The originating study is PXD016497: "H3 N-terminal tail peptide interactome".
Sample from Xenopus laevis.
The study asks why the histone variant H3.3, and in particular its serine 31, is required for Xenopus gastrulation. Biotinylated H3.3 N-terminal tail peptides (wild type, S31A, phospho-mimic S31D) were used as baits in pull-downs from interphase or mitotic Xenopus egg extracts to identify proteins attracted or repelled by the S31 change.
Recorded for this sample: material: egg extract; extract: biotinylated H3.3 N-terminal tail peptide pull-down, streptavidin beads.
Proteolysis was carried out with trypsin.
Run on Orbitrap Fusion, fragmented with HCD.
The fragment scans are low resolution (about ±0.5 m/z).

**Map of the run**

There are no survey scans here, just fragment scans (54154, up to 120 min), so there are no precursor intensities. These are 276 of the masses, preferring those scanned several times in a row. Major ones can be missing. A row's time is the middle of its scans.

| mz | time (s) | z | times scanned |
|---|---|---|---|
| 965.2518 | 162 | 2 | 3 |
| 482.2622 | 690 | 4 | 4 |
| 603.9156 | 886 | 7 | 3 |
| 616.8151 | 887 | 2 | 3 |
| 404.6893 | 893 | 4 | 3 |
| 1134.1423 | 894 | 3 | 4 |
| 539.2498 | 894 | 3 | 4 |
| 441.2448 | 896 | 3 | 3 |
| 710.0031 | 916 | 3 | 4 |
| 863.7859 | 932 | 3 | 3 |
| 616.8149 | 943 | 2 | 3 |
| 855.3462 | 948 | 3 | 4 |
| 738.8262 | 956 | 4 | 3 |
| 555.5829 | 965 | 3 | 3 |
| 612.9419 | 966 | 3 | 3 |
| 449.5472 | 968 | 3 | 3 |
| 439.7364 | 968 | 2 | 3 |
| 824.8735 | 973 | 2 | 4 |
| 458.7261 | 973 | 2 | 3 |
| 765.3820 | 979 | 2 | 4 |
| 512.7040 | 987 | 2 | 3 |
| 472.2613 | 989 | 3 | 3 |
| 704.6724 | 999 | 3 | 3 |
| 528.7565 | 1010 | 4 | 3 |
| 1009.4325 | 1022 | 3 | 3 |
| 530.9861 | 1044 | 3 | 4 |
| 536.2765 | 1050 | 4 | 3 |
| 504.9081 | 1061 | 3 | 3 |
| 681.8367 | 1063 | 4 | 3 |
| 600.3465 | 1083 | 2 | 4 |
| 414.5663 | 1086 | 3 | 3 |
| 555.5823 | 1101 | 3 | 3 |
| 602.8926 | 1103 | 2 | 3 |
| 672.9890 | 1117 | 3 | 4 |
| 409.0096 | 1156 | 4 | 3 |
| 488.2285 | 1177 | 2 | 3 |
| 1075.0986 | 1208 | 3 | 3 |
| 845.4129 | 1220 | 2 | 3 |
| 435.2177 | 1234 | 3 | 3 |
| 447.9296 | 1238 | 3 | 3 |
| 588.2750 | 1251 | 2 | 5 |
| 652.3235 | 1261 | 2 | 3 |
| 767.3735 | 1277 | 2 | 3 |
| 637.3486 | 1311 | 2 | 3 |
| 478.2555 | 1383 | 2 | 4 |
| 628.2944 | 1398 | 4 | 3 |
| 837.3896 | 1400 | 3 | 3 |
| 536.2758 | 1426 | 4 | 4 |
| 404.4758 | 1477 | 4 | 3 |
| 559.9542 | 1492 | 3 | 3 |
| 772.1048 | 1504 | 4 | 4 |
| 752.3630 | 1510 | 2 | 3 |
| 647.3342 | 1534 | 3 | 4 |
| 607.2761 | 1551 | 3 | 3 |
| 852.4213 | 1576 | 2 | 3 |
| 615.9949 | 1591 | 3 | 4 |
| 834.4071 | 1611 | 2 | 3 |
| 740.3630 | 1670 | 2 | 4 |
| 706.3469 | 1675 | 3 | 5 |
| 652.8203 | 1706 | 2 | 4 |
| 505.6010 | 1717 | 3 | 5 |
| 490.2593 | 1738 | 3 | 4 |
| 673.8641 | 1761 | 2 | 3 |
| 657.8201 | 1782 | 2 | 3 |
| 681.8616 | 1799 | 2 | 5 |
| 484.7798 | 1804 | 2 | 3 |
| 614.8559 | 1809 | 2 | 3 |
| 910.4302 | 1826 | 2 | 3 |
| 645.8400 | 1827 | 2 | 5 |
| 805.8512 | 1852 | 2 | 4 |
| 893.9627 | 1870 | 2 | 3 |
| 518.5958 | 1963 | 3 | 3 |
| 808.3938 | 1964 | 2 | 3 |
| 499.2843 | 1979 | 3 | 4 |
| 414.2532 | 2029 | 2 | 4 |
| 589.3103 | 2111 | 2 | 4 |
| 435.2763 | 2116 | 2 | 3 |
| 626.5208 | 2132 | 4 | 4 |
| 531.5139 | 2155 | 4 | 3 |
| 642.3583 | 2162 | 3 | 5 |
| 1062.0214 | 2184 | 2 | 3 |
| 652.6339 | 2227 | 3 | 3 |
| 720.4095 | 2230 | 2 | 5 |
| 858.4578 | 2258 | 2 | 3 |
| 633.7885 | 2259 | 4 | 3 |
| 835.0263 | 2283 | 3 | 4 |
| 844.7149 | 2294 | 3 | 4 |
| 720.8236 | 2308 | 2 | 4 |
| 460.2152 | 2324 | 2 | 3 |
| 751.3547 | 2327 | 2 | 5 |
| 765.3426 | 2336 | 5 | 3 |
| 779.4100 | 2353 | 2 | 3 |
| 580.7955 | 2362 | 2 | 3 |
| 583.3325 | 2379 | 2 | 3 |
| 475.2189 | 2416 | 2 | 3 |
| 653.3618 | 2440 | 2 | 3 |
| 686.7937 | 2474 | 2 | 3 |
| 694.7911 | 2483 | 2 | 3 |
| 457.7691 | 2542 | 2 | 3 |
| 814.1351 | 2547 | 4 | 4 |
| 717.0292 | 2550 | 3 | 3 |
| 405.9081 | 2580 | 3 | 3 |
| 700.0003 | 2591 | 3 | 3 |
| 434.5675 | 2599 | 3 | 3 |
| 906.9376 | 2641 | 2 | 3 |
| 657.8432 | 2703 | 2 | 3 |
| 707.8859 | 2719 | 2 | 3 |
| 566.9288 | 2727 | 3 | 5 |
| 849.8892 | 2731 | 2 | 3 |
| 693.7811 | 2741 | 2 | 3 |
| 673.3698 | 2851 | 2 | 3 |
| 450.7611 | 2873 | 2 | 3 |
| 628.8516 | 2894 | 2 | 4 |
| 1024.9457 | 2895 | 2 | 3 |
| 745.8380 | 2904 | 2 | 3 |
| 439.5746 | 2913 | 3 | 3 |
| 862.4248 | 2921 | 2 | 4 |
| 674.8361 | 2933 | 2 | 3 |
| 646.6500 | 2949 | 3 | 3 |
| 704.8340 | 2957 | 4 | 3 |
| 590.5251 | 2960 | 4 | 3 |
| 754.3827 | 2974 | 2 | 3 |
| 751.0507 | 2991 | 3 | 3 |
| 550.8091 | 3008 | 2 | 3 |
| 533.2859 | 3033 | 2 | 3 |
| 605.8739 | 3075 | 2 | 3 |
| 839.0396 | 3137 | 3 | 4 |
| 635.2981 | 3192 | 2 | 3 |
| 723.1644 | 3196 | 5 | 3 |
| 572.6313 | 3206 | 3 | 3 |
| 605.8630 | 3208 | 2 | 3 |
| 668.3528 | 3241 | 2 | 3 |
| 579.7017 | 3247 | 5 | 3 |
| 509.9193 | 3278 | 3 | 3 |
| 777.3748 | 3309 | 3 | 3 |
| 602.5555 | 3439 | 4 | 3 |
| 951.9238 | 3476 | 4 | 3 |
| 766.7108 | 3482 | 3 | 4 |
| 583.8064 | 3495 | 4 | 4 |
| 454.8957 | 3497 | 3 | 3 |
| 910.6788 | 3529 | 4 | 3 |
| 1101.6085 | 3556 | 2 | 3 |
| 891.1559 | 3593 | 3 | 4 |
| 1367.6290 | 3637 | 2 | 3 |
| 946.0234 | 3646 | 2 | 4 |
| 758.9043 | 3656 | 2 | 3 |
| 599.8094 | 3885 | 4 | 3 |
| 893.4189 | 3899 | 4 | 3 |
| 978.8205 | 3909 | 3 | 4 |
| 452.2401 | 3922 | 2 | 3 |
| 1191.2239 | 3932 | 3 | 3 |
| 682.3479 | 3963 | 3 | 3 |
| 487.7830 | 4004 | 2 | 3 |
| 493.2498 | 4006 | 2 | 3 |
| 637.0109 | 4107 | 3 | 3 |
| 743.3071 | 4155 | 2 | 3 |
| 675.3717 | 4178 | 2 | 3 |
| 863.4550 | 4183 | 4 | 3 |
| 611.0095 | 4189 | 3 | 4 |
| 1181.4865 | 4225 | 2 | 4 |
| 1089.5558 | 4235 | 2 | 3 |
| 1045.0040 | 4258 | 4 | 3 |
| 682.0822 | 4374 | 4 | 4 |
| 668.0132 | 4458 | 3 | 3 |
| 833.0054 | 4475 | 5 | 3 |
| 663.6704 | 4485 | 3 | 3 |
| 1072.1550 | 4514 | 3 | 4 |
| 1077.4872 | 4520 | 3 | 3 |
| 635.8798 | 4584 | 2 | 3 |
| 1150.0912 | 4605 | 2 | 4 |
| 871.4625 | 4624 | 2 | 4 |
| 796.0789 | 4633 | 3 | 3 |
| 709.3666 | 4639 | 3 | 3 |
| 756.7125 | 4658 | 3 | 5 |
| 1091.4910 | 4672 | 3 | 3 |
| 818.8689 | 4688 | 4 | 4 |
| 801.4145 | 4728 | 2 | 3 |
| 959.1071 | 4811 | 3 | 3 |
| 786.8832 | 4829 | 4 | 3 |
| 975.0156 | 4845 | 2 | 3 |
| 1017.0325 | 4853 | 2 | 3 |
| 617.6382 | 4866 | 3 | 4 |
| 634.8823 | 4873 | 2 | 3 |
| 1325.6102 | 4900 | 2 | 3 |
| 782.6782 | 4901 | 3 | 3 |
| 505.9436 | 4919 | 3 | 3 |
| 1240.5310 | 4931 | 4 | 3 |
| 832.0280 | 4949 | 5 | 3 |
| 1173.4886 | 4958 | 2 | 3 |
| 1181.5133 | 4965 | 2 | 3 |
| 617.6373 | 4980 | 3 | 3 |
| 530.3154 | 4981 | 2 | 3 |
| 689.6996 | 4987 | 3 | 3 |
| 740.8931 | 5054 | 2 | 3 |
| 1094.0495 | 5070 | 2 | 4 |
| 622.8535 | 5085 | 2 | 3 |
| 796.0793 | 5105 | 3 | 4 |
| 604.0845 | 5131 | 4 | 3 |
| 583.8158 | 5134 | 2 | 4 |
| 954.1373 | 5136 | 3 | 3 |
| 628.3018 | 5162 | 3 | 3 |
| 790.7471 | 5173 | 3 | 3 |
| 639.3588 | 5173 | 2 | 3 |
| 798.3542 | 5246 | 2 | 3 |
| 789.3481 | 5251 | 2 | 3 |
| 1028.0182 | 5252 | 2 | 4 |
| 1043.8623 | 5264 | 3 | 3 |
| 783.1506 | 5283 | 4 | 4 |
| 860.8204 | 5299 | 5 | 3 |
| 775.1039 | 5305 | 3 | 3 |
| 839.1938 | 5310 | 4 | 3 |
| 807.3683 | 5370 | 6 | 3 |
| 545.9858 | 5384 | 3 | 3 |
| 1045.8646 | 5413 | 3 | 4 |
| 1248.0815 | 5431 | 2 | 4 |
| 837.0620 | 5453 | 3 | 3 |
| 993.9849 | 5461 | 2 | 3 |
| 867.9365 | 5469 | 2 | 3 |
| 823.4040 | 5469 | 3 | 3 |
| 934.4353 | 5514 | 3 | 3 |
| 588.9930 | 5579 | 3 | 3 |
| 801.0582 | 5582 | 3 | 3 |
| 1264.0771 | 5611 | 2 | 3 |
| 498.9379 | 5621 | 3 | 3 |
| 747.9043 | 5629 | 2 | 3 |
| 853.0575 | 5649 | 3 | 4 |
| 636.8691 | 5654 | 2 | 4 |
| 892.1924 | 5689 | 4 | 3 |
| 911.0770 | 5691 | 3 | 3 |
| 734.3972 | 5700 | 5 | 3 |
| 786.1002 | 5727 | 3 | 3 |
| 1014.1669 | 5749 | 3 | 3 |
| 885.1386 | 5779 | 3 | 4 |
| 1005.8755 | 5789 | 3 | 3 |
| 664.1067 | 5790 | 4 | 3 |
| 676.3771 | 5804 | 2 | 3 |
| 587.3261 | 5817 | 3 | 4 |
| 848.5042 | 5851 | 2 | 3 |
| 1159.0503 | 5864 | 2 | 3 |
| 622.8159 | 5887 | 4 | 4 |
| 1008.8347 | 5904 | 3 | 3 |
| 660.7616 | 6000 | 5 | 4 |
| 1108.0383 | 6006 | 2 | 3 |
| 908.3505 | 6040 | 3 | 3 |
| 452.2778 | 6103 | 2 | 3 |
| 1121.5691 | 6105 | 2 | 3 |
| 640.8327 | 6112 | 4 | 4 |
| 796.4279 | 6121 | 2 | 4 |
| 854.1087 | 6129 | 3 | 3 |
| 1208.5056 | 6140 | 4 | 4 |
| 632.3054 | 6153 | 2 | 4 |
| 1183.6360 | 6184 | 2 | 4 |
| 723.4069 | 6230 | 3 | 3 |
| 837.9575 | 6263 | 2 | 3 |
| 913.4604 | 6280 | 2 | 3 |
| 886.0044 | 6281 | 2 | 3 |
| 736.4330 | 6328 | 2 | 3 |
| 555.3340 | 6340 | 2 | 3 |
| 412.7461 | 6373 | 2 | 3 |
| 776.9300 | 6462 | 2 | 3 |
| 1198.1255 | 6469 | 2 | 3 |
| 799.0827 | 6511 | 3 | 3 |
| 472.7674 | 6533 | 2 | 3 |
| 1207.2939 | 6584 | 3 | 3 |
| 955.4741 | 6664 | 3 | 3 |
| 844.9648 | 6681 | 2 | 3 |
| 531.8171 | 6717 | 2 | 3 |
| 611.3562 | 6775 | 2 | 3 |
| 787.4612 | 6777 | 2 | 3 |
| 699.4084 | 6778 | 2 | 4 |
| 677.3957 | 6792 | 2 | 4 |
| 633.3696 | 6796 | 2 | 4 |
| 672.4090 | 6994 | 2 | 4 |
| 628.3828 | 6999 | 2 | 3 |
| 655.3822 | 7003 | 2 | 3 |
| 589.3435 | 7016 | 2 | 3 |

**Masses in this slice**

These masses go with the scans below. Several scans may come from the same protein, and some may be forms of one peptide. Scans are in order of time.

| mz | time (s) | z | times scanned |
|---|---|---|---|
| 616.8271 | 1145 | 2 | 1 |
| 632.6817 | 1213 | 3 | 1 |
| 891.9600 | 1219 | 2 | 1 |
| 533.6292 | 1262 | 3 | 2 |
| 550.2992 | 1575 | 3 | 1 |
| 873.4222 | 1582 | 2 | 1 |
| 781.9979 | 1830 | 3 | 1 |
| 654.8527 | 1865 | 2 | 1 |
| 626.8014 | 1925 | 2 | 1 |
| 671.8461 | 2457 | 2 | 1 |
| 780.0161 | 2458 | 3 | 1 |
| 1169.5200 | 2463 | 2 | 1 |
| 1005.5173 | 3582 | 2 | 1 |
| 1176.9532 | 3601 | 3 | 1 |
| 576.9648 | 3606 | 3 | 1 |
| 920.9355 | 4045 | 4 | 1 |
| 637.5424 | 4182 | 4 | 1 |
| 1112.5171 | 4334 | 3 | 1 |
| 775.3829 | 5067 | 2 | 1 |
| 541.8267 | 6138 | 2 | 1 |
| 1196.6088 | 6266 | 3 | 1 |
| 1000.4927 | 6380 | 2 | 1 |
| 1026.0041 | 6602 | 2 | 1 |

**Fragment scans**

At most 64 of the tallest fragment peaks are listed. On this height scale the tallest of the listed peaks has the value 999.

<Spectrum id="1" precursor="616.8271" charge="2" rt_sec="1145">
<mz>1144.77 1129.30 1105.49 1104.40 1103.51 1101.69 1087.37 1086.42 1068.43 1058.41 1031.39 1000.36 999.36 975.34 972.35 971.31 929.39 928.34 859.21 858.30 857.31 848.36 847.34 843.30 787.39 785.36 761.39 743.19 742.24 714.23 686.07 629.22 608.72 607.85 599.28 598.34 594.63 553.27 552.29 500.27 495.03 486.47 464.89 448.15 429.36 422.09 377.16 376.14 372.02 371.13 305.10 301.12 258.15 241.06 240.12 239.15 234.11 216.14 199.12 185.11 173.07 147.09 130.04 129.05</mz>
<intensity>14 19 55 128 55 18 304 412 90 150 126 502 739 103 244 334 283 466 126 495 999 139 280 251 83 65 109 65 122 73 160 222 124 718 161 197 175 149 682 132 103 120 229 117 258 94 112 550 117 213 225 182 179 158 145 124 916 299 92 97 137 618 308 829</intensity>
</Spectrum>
Likeliest peptide: TRLEELDAASK
Match probability: 0.99
Other candidates: n/a
Explained peaks: 147.09 -> y1 +K | 234.11 -> y2 +S | 305.10 -> y3 +A | 376.14 -> y4 +A | 975.34 -> y9 | 258.15 -> b2 +TR | 371.13 -> b3 +L | 500.27 -> b4 +E | 629.22 -> b5 +E | 742.24 -> b6 +L | 857.31 -> b7 +D | 429.36 -> b7 2+ | 928.34 -> b8 +A | 464.89 -> b8 2+ | 999.36 -> b9 +A | 1086.42 -> b10 +S | 129.05 -> y1-H2O | 240.12 -> b2-H2O | 241.06 -> b2-NH3 | 1068.43 -> b10-H2O | 714.23 -> a6 | 1058.41 -> a10 | 607.85 -> parent-H2O 2+ | 377.16 -> y4 isotope | 743.19 -> b6 isotope | 858.30 -> b7 isotope | 929.39 -> b8 isotope | 1000.36 -> b9 isotope | 1087.37 -> b10 isotope

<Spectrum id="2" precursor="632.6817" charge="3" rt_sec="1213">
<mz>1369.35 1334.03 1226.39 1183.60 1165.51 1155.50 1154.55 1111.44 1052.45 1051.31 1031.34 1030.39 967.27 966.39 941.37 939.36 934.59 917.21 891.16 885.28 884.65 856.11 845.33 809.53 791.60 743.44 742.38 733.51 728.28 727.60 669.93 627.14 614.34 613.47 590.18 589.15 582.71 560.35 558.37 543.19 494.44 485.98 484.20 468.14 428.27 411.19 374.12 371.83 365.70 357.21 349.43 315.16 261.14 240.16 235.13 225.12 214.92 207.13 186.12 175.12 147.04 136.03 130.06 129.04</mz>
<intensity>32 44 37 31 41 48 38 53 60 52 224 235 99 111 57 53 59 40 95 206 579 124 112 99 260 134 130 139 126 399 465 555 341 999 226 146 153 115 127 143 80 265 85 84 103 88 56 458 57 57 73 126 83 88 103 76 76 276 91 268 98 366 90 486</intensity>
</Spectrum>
Likeliest peptide: QDKDAIAILDGIPSRQR
Match probability: 0.85
Other candidates: n/a
Explained peaks: 175.12 -> y1 +R | 1154.55 -> y10 | 613.47 -> y11 2+ +A | 669.93 -> y12 2+ +I | 884.65 -> y16 2+ | 590.18 -> y16 3+ | 558.37 -> b5 | 742.38 -> b7 +IA | 371.83 -> b7 2+ | 428.27 -> b8 2+ +I

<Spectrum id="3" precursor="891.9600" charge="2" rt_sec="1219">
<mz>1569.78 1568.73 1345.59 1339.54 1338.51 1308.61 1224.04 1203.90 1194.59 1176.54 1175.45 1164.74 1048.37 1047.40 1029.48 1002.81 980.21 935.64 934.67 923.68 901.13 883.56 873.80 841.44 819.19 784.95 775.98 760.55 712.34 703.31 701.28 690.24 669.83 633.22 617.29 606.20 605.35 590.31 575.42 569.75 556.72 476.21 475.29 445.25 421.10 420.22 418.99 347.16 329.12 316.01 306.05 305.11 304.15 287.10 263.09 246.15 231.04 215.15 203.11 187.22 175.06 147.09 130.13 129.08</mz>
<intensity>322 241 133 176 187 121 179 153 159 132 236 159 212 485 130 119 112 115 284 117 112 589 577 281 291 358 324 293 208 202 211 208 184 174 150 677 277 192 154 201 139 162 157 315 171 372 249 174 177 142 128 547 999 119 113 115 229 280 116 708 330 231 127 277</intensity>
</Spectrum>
Likeliest peptide: TITEYKLNDDDKTVK
Match probability: 0.99
Other candidates: n/a
Explained peaks: 147.09 -> y1 +K | 246.15 -> y2 +V | 347.16 -> y3 +T | 475.29 -> y4 +K | 1047.40 -> y9 | 669.83 -> y11 2+ +YK | 1568.73 -> y13 +TE | 784.95 -> y13 2+ | 841.44 -> y14 2+ +I | 215.15 -> b2 +TI | 445.25 -> b4 +TE | 1308.61 -> b11 | 129.08 -> y1-H2O | 329.12 -> y3-H2O | 1029.48 -> y9-H2O | 775.98 -> y13-H2O 2+ | 187.22 -> a2 | 590.31 -> y5 or b5-H2O | 1175.45 -> b10-H2O or y10 | 1048.37 -> y9 isotope

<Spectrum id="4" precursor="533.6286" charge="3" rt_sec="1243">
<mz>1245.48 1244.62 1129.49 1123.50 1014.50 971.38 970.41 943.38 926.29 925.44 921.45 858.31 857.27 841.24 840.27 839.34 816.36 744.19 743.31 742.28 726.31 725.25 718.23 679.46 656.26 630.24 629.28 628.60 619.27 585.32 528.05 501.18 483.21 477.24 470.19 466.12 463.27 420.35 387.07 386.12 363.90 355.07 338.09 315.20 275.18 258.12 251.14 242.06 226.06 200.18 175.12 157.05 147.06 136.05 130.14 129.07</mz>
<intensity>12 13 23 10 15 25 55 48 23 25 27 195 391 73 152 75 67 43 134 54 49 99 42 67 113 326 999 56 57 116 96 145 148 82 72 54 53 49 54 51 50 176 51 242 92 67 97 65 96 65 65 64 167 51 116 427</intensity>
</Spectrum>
Likeliest peptide: KLLDDASNIPQEKK
Match probability: 0.99
Other candidates: n/a
Explained peaks: 147.06 -> y1 +K | 275.18 -> y2 +K | 629.28 -> y5 +PQE | 742.28 -> y6 +I | 943.38 -> y8 +SN | 1014.50 -> y9 +A | 1129.49 -> y10 +D | 1244.62 -> y11 +D | 679.46 -> y12 2+ +L | 242.06 -> b2 +KL | 355.07 -> b3 +L | 470.19 -> b4 +D | 585.32 -> b5 +D | 656.26 -> b6 +A | 743.31 -> b7 +S | 857.27 -> b8 +N | 970.41 -> b9 +I | 129.07 -> y1-H2O | 258.12 -> y2-NH3 | 386.12 -> y3-H2O | 387.07 -> y3-NH3 | 925.44 -> y8-H2O | 463.27 -> y8-H2O 2+ | 315.20 -> y5 2+ or y8 3+ | 477.24 -> b9-NH3 2+ or b9-H2O 2+ | 725.25 -> y6-NH3 or b7-H2O | 630.24 -> y5 isotope | 744.19 -> b7 isotope | 858.31 -> b8 isotope | 971.38 -> b9 isotope | 1245.48 -> y11 isotope

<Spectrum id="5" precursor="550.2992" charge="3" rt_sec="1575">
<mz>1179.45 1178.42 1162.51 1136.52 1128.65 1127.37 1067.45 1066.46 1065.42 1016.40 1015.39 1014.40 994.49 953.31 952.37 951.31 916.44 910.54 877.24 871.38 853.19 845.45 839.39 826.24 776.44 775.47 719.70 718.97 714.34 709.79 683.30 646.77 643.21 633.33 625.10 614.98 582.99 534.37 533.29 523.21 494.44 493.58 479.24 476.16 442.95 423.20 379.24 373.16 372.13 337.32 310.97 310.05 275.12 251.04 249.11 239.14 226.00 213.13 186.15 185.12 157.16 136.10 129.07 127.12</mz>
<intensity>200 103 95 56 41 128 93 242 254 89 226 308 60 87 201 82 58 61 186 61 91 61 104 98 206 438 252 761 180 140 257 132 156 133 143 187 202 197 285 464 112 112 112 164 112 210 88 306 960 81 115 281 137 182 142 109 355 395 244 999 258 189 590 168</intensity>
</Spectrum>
Likeliest peptide: VLATHLHYDNIPQK
Match probability: 0.99
Other candidates: n/a
Explained peaks: 275.12 -> y2 +QK | 372.13 -> y3 +P | 714.34 -> y6 +DNI | 877.24 -> y7 +Y | 1014.40 -> y8 +H | 1127.37 -> y9 +L | 683.30 -> y11 2+ +TH | 718.97 -> y12 2+ +A | 775.47 -> y13 2+ +L | 213.13 -> b2 +VL | 582.99 -> b10 2+ | 129.07 -> y1-H2O | 185.12 -> a2 | 1136.52 -> a10 | 136.10 -> imm. Y | 373.16 -> y3 isotope | 1015.39 -> y8 isotope

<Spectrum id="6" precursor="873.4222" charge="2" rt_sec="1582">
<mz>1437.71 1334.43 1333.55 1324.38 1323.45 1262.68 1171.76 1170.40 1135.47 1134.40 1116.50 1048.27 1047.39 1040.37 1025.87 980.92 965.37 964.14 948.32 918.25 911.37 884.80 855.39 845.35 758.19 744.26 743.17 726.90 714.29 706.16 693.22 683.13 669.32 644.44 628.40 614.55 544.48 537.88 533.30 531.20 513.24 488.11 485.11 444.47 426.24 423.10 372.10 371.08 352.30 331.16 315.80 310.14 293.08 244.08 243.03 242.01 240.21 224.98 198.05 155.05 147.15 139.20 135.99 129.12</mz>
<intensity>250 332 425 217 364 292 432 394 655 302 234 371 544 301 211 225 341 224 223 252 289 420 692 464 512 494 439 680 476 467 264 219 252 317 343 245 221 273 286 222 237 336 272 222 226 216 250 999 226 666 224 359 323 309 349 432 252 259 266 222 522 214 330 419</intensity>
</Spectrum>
Likeliest peptide: IEQLQSHENEDIYK
Match probability: 0.99
Other candidates: n/a
Explained peaks: 147.15 -> y1 +K | 310.14 -> y2 +Y | 423.10 -> y3 +I | 1047.39 -> y8 | 1134.40 -> y9 +S | 371.08 -> b3 +IEQ | 965.37 -> b8 | 1323.45 -> b11 +NED | 1116.50 -> y9-H2O | 224.98 -> b2-H2O | 948.32 -> b8-NH3 | 135.99 -> imm. Y | 372.10 -> b3 isotope | 1048.27 -> y8 isotope | 1324.38 -> b11 isotope

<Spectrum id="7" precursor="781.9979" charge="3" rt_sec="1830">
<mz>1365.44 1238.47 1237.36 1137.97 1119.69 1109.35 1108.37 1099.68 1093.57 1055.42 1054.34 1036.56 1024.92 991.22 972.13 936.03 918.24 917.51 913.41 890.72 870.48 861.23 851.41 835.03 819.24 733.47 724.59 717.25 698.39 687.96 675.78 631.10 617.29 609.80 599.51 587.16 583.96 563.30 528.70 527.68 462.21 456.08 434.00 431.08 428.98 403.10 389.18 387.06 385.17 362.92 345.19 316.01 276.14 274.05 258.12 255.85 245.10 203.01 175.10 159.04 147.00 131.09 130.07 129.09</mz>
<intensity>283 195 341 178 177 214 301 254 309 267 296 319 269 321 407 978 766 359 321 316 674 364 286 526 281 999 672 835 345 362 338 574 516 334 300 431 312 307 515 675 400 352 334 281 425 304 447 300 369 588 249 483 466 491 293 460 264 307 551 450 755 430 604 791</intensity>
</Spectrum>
Likeliest peptide: ASDEAMASDTKEEETGTEWEK
Match probability: 0.99
Other candidates: n/a
Explained peaks: 147.00 -> y1 +K | 276.14 -> y2 +E | 462.21 -> y3 +W | 1108.37 -> y9 | 1237.36 -> y10 +E | 835.03 -> y14 2+ | 870.48 -> y15 2+ +A | 936.03 -> y16 2+ +M | 1093.57 -> y19 2+ +DEA | 274.05 -> b3 +ASD | 403.10 -> b4 +E | 1099.68 -> b20 2+ | 129.09 -> y1-H2O | 258.12 -> y2-H2O | 456.08 -> y11 3+ or b5-H2O | 1365.44 -> b13 or y11 | 1109.35 -> y9 isotope | 1238.47 -> y10 isotope

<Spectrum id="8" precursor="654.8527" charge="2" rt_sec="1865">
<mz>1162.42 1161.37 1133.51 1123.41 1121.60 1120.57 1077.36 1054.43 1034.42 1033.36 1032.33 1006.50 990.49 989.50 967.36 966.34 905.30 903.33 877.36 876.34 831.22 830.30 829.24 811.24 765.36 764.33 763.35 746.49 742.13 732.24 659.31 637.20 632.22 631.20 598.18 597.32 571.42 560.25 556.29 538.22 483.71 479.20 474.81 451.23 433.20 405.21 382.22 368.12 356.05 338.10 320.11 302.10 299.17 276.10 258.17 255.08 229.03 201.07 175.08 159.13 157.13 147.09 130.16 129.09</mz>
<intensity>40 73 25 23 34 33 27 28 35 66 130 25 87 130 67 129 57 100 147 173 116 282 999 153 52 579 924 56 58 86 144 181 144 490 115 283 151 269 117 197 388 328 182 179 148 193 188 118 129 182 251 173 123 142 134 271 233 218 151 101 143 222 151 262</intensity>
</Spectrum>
Likeliest peptide: TSMLLPAKEYR
Match probability: 0.99
Other candidates: n/a
Explained peaks: 175.08 -> y1 +R | 338.10 -> y2 +Y | 763.35 -> y6 | 382.22 -> y6 2+ | 876.34 -> y7 +L | 989.50 -> y8 +L | 1120.57 -> y9 +M | 320.11 -> b3 +TSM | 433.20 -> b4 +L | 157.13 -> y1-H2O | 746.49 -> y6-NH3 | 302.10 -> b3-H2O | 405.21 -> a4 | 764.33 -> y6 isotope | 990.49 -> y8 isotope

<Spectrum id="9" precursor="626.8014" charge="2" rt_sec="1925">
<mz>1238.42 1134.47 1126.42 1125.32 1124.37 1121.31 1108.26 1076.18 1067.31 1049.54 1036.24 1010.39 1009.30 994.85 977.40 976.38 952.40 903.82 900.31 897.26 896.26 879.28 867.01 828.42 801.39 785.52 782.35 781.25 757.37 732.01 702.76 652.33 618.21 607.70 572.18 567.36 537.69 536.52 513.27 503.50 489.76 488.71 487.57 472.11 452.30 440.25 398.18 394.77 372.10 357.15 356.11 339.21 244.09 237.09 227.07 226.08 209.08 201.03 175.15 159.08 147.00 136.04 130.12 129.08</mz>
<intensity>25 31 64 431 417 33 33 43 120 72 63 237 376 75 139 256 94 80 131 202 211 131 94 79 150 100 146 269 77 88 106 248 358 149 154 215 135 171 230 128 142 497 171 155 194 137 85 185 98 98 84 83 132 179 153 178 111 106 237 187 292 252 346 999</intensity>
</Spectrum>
Likeliest peptide: KDLDEWYQR
Match probability: 0.99
Other candidates: n/a
Explained peaks: 175.15 -> y1 +R | 652.33 -> y4 +WYQ | 781.25 -> y5 +E | 896.26 -> y6 +D | 1009.30 -> y7 +L | 1124.37 -> y8 +D | 244.09 -> b2 +KD | 357.15 -> b3 +L | 472.11 -> b4 +D | 879.28 -> y6-NH3 | 226.08 -> b2-H2O | 136.04 -> imm. Y | 159.08 -> imm. W | 782.35 -> y5 isotope | 1010.39 -> y7 isotope

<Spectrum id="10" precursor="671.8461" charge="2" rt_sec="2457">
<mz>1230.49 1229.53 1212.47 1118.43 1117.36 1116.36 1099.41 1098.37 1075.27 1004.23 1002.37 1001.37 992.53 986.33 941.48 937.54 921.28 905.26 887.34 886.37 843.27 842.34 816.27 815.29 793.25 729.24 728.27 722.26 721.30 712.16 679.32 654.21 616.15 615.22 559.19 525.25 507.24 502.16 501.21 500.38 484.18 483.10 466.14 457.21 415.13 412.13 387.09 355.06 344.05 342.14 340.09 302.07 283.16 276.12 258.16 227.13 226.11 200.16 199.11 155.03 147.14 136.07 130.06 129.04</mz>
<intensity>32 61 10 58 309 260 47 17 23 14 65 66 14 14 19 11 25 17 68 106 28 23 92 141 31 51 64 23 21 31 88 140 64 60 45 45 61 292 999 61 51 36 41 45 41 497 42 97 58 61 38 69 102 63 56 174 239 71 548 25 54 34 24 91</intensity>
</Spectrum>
Likeliest peptide: LLDDASNIPQEK
Match probability: 0.99
Other candidates: n/a
Explained peaks: 147.14 -> y1 +K | 276.12 -> y2 +E | 501.21 -> y4 +PQ | 728.27 -> y6 +NI | 815.29 -> y7 +S | 886.37 -> y8 +A | 1001.37 -> y9 +D | 1116.36 -> y10 +D | 1229.53 -> y11 +L | 227.13 -> b2 +LL | 342.14 -> b3 +D | 457.21 -> b4 +D | 615.22 -> b6 +AS | 729.24 -> b7 +N | 842.34 -> b8 +I | 129.04 -> y1-H2O | 258.16 -> y2-H2O | 387.09 -> y3-NH3 | 483.10 -> y4-H2O | 484.18 -> y4-NH3 | 1098.37 -> y10-H2O | 1099.41 -> y10-NH3 | 1212.47 -> y11-NH3 | 712.16 -> b7-NH3 | 921.28 -> b9-H2O | 199.11 -> a2 | 502.16 -> y4 isotope | 816.27 -> y7 isotope | 887.34 -> y8 isotope | 1230.49 -> y11 isotope

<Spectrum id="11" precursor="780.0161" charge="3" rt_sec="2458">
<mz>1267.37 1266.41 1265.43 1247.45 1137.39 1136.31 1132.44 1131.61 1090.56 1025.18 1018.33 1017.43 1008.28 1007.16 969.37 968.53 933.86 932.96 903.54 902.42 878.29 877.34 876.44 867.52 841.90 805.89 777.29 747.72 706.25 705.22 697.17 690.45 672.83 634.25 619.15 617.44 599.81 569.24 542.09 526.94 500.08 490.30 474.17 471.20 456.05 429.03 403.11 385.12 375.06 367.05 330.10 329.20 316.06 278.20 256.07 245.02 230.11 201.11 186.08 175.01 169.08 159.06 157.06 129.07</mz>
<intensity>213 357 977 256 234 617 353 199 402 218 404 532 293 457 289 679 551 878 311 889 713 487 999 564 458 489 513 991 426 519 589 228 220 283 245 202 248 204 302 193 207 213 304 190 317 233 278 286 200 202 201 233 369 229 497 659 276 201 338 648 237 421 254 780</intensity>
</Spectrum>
Likeliest peptide: ASDEALAADTKEEETGTEWER
Match probability: 0.99
Other candidates: n/a
Explained peaks: 175.01 -> y1 +R | 490.30 -> y3 +WE | 619.15 -> y4 +E | 777.29 -> y6 +GT | 878.29 -> y7 +T | 1136.31 -> y9 +EE | 1265.43 -> y10 +E | 697.17 -> y11 2+ +K | 747.72 -> y12 2+ +T | 876.44 -> y15 2+ +AAD | 932.96 -> y16 2+ +L | 968.53 -> y17 2+ +A | 1090.56 -> y19 2+ +DE | 403.11 -> b4 | 474.17 -> b5 +A | 157.06 -> y1-H2O | 1247.45 -> y10-H2O | 385.12 -> b4-H2O | 456.05 -> b5-H2O | 375.06 -> a4 | 569.24 -> b6-H2O or y9 2+ | 1137.39 -> y9 isotope | 1266.41 -> y10 isotope

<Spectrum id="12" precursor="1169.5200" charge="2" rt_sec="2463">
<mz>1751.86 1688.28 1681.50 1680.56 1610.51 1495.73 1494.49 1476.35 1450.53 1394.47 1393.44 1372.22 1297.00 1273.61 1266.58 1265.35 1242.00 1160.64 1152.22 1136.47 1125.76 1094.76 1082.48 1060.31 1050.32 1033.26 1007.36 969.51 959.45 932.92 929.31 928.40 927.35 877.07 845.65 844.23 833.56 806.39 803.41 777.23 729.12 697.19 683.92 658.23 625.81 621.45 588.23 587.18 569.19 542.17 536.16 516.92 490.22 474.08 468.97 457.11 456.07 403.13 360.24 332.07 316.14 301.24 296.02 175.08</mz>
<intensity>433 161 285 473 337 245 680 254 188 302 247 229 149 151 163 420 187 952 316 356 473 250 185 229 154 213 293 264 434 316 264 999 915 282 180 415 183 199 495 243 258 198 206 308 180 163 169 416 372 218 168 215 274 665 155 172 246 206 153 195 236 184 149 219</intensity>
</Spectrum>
Same neutral mass as scan 11, in a different charge state and at about the same time. The peaks in common include scan 11's b5, y1, y3, y6, y9, y10, y11 2+ and y16 2+.
Likeliest peptide: ASDEALAADTKEEETGTEWER
Match probability: 0.99
Other candidates: n/a
Explained peaks: 175.08 -> y1 +R | 490.22 -> y3 +WE | 777.23 -> y6 +GTE | 1007.36 -> y8 +ET | 1136.47 -> y9 +E | 1265.35 -> y10 +E | 1393.44 -> y11 +K | 697.19 -> y11 2+ | 1494.49 -> y12 +T | 1680.56 -> y14 +AD | 1751.86 -> y15 +A | 932.92 -> y16 2+ +L | 1033.26 -> y18 2+ +EA | 403.13 -> b4 | 474.08 -> b5 +A | 587.18 -> b6 +L | 658.23 -> b7 +A | 729.12 -> b8 +A | 844.23 -> b9 +D | 1082.48 -> b20 2+ | 456.07 -> b5-H2O | 569.19 -> b6-H2O | 927.35 -> b10-H2O | 1160.64 -> parent-H2O 2+ | 588.23 -> b6 isotope | 1681.50 -> y14 isotope

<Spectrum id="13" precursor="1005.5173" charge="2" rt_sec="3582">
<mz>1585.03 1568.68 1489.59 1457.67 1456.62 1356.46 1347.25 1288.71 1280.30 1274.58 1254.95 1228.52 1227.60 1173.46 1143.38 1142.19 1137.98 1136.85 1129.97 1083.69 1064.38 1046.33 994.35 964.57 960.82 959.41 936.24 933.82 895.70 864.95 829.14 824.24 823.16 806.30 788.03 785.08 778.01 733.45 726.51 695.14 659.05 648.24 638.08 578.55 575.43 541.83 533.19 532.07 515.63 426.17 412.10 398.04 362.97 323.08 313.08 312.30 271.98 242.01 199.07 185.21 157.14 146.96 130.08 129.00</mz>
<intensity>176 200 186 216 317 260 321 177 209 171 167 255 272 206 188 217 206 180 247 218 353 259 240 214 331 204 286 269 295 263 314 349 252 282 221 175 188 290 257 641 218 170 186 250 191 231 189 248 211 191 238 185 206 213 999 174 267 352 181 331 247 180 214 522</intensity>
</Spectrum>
Likeliest peptide: ALQIQTQYQLQYEQQK
Match probability: 0.99
Other candidates: n/a
Explained peaks: 146.96 -> y1 +K | 532.07 -> y4 +EQQ | 695.14 -> y5 +Y | 823.16 -> y6 +Q | 936.24 -> y7 +L | 1064.38 -> y8 +Q | 1227.60 -> y9 +Y | 1456.62 -> y11 +TQ | 185.21 -> b2 +AL | 313.08 -> b3 +Q | 426.17 -> b4 +I | 129.00 -> y1-H2O | 806.30 -> y6-NH3 | 638.08 -> b6-NH3 | 157.14 -> a2 | 398.04 -> a4 | 1046.33 -> y8-H2O or a9 | 1228.52 -> y9 isotope | 1457.67 -> y11 isotope

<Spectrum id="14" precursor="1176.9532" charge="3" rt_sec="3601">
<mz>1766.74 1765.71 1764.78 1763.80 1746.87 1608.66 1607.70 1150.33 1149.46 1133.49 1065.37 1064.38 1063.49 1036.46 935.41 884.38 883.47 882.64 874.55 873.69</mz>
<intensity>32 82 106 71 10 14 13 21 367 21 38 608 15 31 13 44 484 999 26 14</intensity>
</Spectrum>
Likeliest peptide: no reliable match

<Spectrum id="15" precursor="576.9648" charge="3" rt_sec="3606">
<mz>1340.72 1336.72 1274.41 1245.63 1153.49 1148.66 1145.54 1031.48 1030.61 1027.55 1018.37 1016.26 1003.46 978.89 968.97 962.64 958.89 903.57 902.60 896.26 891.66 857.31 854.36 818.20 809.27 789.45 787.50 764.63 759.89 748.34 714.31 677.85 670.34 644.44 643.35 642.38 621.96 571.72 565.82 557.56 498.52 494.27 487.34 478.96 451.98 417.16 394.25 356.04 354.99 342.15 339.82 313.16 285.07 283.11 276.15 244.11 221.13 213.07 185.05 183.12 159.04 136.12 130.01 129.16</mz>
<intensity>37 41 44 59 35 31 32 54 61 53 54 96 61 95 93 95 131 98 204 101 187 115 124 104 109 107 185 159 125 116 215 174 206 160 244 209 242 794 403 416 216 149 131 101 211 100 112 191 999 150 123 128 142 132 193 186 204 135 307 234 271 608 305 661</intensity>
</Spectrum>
Likeliest peptide: VDTAGHVFTSDIPIEK
Match probability: 0.60
Other candidates: n/a
Explained peaks: 276.15 -> y2 +EK | 714.31 -> y6 | 902.60 -> y8 +TS | 451.98 -> y8 2+ | 1148.66 -> y10 +VF | 643.35 -> y11 2+ +H | 565.82 -> b11 2+ | 1340.72 -> b13 +IP | 129.16 -> y1-H2O | 903.57 -> y8 isotope

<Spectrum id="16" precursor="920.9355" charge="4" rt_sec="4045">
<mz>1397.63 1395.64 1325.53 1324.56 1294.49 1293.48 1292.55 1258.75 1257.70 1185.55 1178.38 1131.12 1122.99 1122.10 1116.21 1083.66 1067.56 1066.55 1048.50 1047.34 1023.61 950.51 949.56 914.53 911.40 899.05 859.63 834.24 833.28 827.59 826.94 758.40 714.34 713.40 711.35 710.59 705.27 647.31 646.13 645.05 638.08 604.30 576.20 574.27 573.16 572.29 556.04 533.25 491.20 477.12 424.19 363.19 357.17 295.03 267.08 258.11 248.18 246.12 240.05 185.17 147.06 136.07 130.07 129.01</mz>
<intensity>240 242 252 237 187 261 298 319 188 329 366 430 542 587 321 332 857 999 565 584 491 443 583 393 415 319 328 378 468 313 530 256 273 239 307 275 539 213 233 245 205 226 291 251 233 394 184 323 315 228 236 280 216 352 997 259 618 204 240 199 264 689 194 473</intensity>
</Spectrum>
Likeliest peptide: MYEQQRDNLNQQSFNMEQANYTIQTLKDTK picked at isotope +1
Match probability: 0.95
Other candidates: n/a
Explained peaks: 147.06 -> y1 +K | 248.18 -> y2 +T | 363.19 -> y3 +D | 491.20 -> y4 +K | 246.12 -> y4 2+ | 604.30 -> y5 +L | 705.27 -> y6 +T | 833.28 -> y7 +Q | 1047.34 -> y9 +TI | 1324.56 -> y11 +NY | 1395.64 -> y12 +A | 826.94 -> y14 2+ +EQ | 949.56 -> y16 2+ +NM | 1066.55 -> y18 2+ +SF | 295.03 -> b2 +MY | 424.19 -> b3 +E | 533.25 -> b8 2+ | 1292.55 -> b10 +LN | 710.59 -> b11 2+ +Q | 129.01 -> y1-H2O | 267.08 -> a2 | 1178.38 -> b9 or b19 2+ | 136.07 -> imm. Y | 1293.48 -> b10 isotope

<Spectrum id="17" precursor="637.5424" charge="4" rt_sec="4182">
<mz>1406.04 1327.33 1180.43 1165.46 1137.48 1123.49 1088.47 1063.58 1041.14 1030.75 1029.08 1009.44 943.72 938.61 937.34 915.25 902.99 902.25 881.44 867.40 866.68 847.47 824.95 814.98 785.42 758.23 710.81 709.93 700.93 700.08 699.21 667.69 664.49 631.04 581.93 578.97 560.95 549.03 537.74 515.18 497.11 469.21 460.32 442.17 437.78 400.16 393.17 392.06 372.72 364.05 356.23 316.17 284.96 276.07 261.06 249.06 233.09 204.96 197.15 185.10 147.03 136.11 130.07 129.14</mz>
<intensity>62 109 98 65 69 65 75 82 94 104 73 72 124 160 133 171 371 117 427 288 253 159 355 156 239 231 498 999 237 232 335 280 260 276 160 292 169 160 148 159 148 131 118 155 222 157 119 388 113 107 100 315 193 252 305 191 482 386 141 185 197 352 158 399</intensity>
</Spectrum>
Likeliest peptide: M(ox)GAPSNGLAEYLFDKHTLGEDHE
Match probability: 0.99
Other candidates: n/a
Explained peaks: 284.96 -> y2 +HE | 400.16 -> y3 +D | 699.21 -> y6 +LGE | 937.34 -> y8 +HT | 469.21 -> y8 2+ | 1180.43 -> y10 +DK | 1327.33 -> y11 +F | 664.49 -> y11 2+ | 866.68 -> y14 2+ +EYL | 902.25 -> y15 2+ +A | 1088.47 -> y19 2+ | 758.23 -> y20 3+ +P | 204.96 -> b2 +M(ox)G | 276.07 -> b3 +A | 631.04 -> b7 | 316.17 -> b7 2+ | 442.17 -> b5-H2O | 136.11 -> imm. Y

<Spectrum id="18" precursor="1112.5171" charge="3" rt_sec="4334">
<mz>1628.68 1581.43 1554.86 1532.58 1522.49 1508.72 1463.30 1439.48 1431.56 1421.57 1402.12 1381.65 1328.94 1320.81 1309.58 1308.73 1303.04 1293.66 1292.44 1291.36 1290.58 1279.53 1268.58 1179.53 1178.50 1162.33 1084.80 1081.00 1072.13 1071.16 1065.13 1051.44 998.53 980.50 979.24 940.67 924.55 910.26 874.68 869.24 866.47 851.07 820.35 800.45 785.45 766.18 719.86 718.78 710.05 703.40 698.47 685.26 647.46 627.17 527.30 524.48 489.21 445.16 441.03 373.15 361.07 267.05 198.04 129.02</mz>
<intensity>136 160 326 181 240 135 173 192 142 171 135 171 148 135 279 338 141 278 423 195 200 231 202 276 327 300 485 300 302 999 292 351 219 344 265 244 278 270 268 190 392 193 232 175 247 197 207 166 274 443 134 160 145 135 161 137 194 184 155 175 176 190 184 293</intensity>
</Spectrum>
Likeliest peptide: MYEQQRDNLNQQSFNMEQANYTIQTLK
Match probability: 0.99
Other candidates: n/a
Explained peaks: 361.07 -> y3 +TLK | 489.21 -> y4 +Q | 703.40 -> y6 +TI | 866.47 -> y7 +Y | 980.50 -> y8 +N | 1051.44 -> y9 +A | 1308.73 -> y11 +EQ | 1439.48 -> y12 +M | 851.07 -> y14 2+ +FN | 1328.94 -> y22 2+ | 1292.44 -> b10 | 129.02 -> y1-H2O | 1290.58 -> y11-H2O | 267.05 -> a2 | 1178.50 -> b9 or b19 2+ | 1309.58 -> y11 isotope

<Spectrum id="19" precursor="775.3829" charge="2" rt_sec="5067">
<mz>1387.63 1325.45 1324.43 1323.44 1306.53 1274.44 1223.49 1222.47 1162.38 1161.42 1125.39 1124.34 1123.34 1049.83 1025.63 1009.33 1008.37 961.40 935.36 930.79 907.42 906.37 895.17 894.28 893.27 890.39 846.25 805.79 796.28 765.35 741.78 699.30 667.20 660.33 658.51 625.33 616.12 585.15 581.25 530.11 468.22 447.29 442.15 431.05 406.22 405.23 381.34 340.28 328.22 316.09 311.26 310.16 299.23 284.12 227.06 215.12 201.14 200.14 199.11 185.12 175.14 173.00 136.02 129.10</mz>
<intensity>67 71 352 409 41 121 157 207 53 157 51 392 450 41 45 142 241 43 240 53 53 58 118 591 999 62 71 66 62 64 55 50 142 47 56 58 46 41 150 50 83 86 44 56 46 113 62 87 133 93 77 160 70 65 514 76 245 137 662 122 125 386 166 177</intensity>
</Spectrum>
Likeliest peptide: LITVDDPEFDMVR
Match probability: 0.99
Other candidates: n/a
Explained peaks: 175.14 -> y1 +R | 405.23 -> y3 +MV | 667.20 -> y5 +FD | 796.28 -> y6 +E | 893.27 -> y7 +P | 447.29 -> y7 2+ | 1008.37 -> y8 +D | 1123.34 -> y9 +D | 1222.47 -> y10 +V | 1323.44 -> y11 +T | 227.06 -> b2 +LI | 328.22 -> b3 +T | 1306.53 -> y11-NH3 | 310.16 -> b3-H2O | 199.11 -> a2 | 894.28 -> y7 isotope | 1009.33 -> y8 isotope | 1124.34 -> y9 isotope | 1223.49 -> y10 isotope | 1324.43 -> y11 isotope

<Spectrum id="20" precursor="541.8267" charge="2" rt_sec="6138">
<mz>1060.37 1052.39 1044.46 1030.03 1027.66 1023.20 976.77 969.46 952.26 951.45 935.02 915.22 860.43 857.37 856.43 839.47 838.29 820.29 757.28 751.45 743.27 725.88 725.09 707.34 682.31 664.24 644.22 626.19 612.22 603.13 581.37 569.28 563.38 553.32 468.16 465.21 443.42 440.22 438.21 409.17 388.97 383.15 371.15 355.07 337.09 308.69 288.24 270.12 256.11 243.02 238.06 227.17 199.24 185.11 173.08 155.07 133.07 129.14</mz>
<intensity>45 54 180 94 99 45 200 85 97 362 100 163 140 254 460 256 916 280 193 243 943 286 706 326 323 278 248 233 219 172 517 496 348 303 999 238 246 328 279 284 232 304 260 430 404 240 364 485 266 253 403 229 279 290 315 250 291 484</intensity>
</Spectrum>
Likeliest peptide: no peptide assigned

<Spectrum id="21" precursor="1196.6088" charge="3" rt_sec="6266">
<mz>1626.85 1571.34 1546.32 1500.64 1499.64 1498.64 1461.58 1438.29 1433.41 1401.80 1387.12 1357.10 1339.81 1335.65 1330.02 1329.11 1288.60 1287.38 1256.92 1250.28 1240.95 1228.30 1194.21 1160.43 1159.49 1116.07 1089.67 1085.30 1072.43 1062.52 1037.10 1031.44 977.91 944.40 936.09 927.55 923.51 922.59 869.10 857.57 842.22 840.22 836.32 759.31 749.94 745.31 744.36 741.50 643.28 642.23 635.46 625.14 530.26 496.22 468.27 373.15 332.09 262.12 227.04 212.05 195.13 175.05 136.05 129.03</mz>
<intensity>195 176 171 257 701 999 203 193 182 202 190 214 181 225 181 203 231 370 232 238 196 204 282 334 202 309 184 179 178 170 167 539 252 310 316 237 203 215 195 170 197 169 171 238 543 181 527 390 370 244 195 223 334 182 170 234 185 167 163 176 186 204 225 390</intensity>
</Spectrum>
Likeliest peptide: TSNPFLVTGTPNATTTNPFQPNQQSSLTLNQLR
Match probability: 0.90
Other candidates: n/a
Explained peaks: 175.05 -> y1 +R | 530.26 -> y4 +NQL | 643.28 -> y5 +L | 744.36 -> y6 +T | 857.57 -> y7 +L | 944.40 -> y8 +S | 1031.44 -> y9 +S | 1159.49 -> y10 +Q | 1287.38 -> y11 +Q | 1498.64 -> y13 +PN | 749.94 -> y13 2+ | 1626.85 -> y14 +Q | 936.09 -> y16 2+ +PF | 759.31 -> b7 | 642.23 -> b6-H2O | 842.22 -> b8-H2O | 1357.10 -> b26-H2O 2+ | 1401.80 -> y12 or b14 | 745.31 -> y6 isotope | 1499.64 -> y13 isotope

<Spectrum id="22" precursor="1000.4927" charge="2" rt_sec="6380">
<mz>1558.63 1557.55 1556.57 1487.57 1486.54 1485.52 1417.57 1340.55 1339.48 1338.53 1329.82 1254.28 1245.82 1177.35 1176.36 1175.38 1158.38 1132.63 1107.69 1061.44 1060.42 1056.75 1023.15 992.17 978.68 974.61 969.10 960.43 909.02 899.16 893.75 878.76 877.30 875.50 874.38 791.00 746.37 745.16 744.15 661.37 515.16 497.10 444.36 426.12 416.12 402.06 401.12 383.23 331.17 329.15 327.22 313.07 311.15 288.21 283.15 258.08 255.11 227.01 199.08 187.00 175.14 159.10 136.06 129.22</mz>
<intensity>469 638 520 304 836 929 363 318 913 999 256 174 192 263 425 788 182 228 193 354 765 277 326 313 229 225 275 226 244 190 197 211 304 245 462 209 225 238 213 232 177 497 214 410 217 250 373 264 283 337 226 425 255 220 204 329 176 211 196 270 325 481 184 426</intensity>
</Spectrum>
Likeliest peptide: SVSGLAFYDWENTELIR
Match probability: 0.99
Other candidates: n/a
Explained peaks: 175.14 -> y1 +R | 288.21 -> y2 +I | 401.12 -> y3 +L | 745.16 -> y6 +NTE | 874.38 -> y7 +E | 1060.42 -> y8 +W | 1175.38 -> y9 +D | 1338.53 -> y10 +Y | 1485.52 -> y11 +F | 1556.57 -> y12 +A | 187.00 -> b2 +SV | 331.17 -> b4 +SG | 515.16 -> b6 +LA | 383.23 -> y3-H2O | 1158.38 -> y9-NH3 | 313.07 -> b4-H2O | 426.12 -> b5-H2O | 497.10 -> b6-H2O | 416.12 -> a5 | 992.17 -> parent-NH3 2+ | 136.06 -> imm. Y | 875.50 -> y7 isotope | 1061.44 -> y8 isotope | 1176.36 -> y9 isotope | 1339.48 -> y10 isotope | 1486.54 -> y11 isotope

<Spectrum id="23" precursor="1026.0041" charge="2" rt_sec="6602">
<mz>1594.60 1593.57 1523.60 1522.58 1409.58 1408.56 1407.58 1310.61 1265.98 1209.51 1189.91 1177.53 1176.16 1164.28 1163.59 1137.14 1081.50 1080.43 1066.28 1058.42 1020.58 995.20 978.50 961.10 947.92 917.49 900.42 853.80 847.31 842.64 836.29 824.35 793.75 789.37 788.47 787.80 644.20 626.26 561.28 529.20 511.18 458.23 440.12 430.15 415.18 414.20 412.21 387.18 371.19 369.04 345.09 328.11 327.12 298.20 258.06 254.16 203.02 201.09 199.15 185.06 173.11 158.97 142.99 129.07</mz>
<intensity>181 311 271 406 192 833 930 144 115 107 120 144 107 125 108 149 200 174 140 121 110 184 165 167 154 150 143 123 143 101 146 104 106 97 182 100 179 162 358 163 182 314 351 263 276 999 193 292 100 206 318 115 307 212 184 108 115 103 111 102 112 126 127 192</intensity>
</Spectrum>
Likeliest peptide: AADSLADPTEYENLFPGLK
Match probability: 0.99
Other candidates: n/a
Explained peaks: 414.20 -> y4 | 561.28 -> y5 +F | 788.47 -> y7 +NL | 917.49 -> y8 +E | 1080.43 -> y9 +Y | 1209.51 -> y10 +E | 1310.61 -> y11 +T | 1407.58 -> y12 +P | 1522.58 -> y13 +D | 1593.57 -> y14 +A | 853.80 -> y15 2+ +L | 142.99 -> b2 +AA | 258.06 -> b3 +D | 345.09 -> b4 +S | 458.23 -> b5 +L | 529.20 -> b6 +A | 644.20 -> b7 +D | 129.07 -> y1-H2O | 900.42 -> y8-NH3 | 327.12 -> b4-H2O | 440.12 -> b5-H2O | 511.18 -> b6-H2O | 626.26 -> b7-H2O | 824.35 -> b9-H2O | 430.15 -> a5 | 415.18 -> y4 isotope | 789.37 -> y7 isotope | 1408.56 -> y12 isotope | 1523.60 -> y13 isotope | 1594.60 -> y14 isotope

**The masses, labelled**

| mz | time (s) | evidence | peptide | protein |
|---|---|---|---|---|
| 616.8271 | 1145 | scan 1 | TRLEELDAASK | cltb.S |
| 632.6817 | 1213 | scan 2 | QDKDAIAILDGIPSRQR | anapc7.S |
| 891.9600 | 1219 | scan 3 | TITEYKLNDDDKTVK | eif3g-a |
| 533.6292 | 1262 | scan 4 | KLLDDASNIPQEKK | sult6b1.5.L |
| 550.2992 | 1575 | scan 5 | VLATHLHYDNIPQK | sult6b1.5.L |
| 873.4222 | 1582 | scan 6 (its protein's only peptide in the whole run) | IEQLQSHENEDIYK | kpna4.S (rests on one peptide) |
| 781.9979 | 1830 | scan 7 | ASDEAMASDTKEEETGTEWEK | a variant or close relative of cltb.S |
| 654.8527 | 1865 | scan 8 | TSMLLPAKEYR | copb2.S |
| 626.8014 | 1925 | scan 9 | KDLDEWYQR | cltb.S |
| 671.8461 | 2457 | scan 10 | LLDDASNIPQEK | sult6b1.5.L |
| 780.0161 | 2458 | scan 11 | ASDEALAADTKEEETGTEWER | cltb.S |
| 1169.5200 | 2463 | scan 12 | ASDEALAADTKEEETGTEWER | cltb.S |
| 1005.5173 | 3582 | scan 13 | ALQIQTQYQLQYEQQK | sas6 |
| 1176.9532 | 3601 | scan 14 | no label | - |
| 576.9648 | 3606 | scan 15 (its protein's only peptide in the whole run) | VDTAGHVFTSDIPIEK (uncertain) | Ammonium transporter AmtB-like domain-containing protein (A0A974BTH4), if the peptide is right (rests on one peptide) |
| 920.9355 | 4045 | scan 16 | MYEQQRDNLNQQSFNMEQANYTIQTLKDTK picked at isotope +1 | chmp5 |
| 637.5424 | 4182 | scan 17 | M(ox)GAPSNGLAEYLFDKHTLGEDHE | Ferritin heavy chain, oocyte isoform (Q7SXA6) |
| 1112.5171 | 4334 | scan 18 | MYEQQRDNLNQQSFNMEQANYTIQTLK | chmp5 |
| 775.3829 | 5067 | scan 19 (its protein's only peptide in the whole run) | LITVDDPEFDMVR | aarsd1-a (or a close relative) (rests on one peptide) |
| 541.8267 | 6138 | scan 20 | no label | - |
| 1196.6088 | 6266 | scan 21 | TSNPFLVTGTPNATTTNPFQPNQQSSLTLNQLR | epn1.L |
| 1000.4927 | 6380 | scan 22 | SVSGLAFYDWENTELIR | a variant or close relative of copb2.S |
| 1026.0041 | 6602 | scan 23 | AADSLADPTEYENLFPGLK | copb2.S |

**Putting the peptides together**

- Scans 1, 7, 9, 11 and 12: 4 peptides of Clathrin light chain (cltb.S, A0A8J1MQ88) or of its close relatives.
- Scans 4, 5 and 10: 3 peptides of Sulfotransferase (sult6b1.5.L, A0A8J1KMX0). These scans cover residues 13-26 and 113-126 of its 301 residues.
- Scans 8, 22 and 23: 3 peptides of Coatomer subunit beta' (copb2.S, Q7ZTR0) or of its close relatives.
- Scans 16 and 18: 2 peptides of Charged multivesicular body protein 5 (chmp5, Q6DD52). These scans cover residues 74-103 of its 219 residues.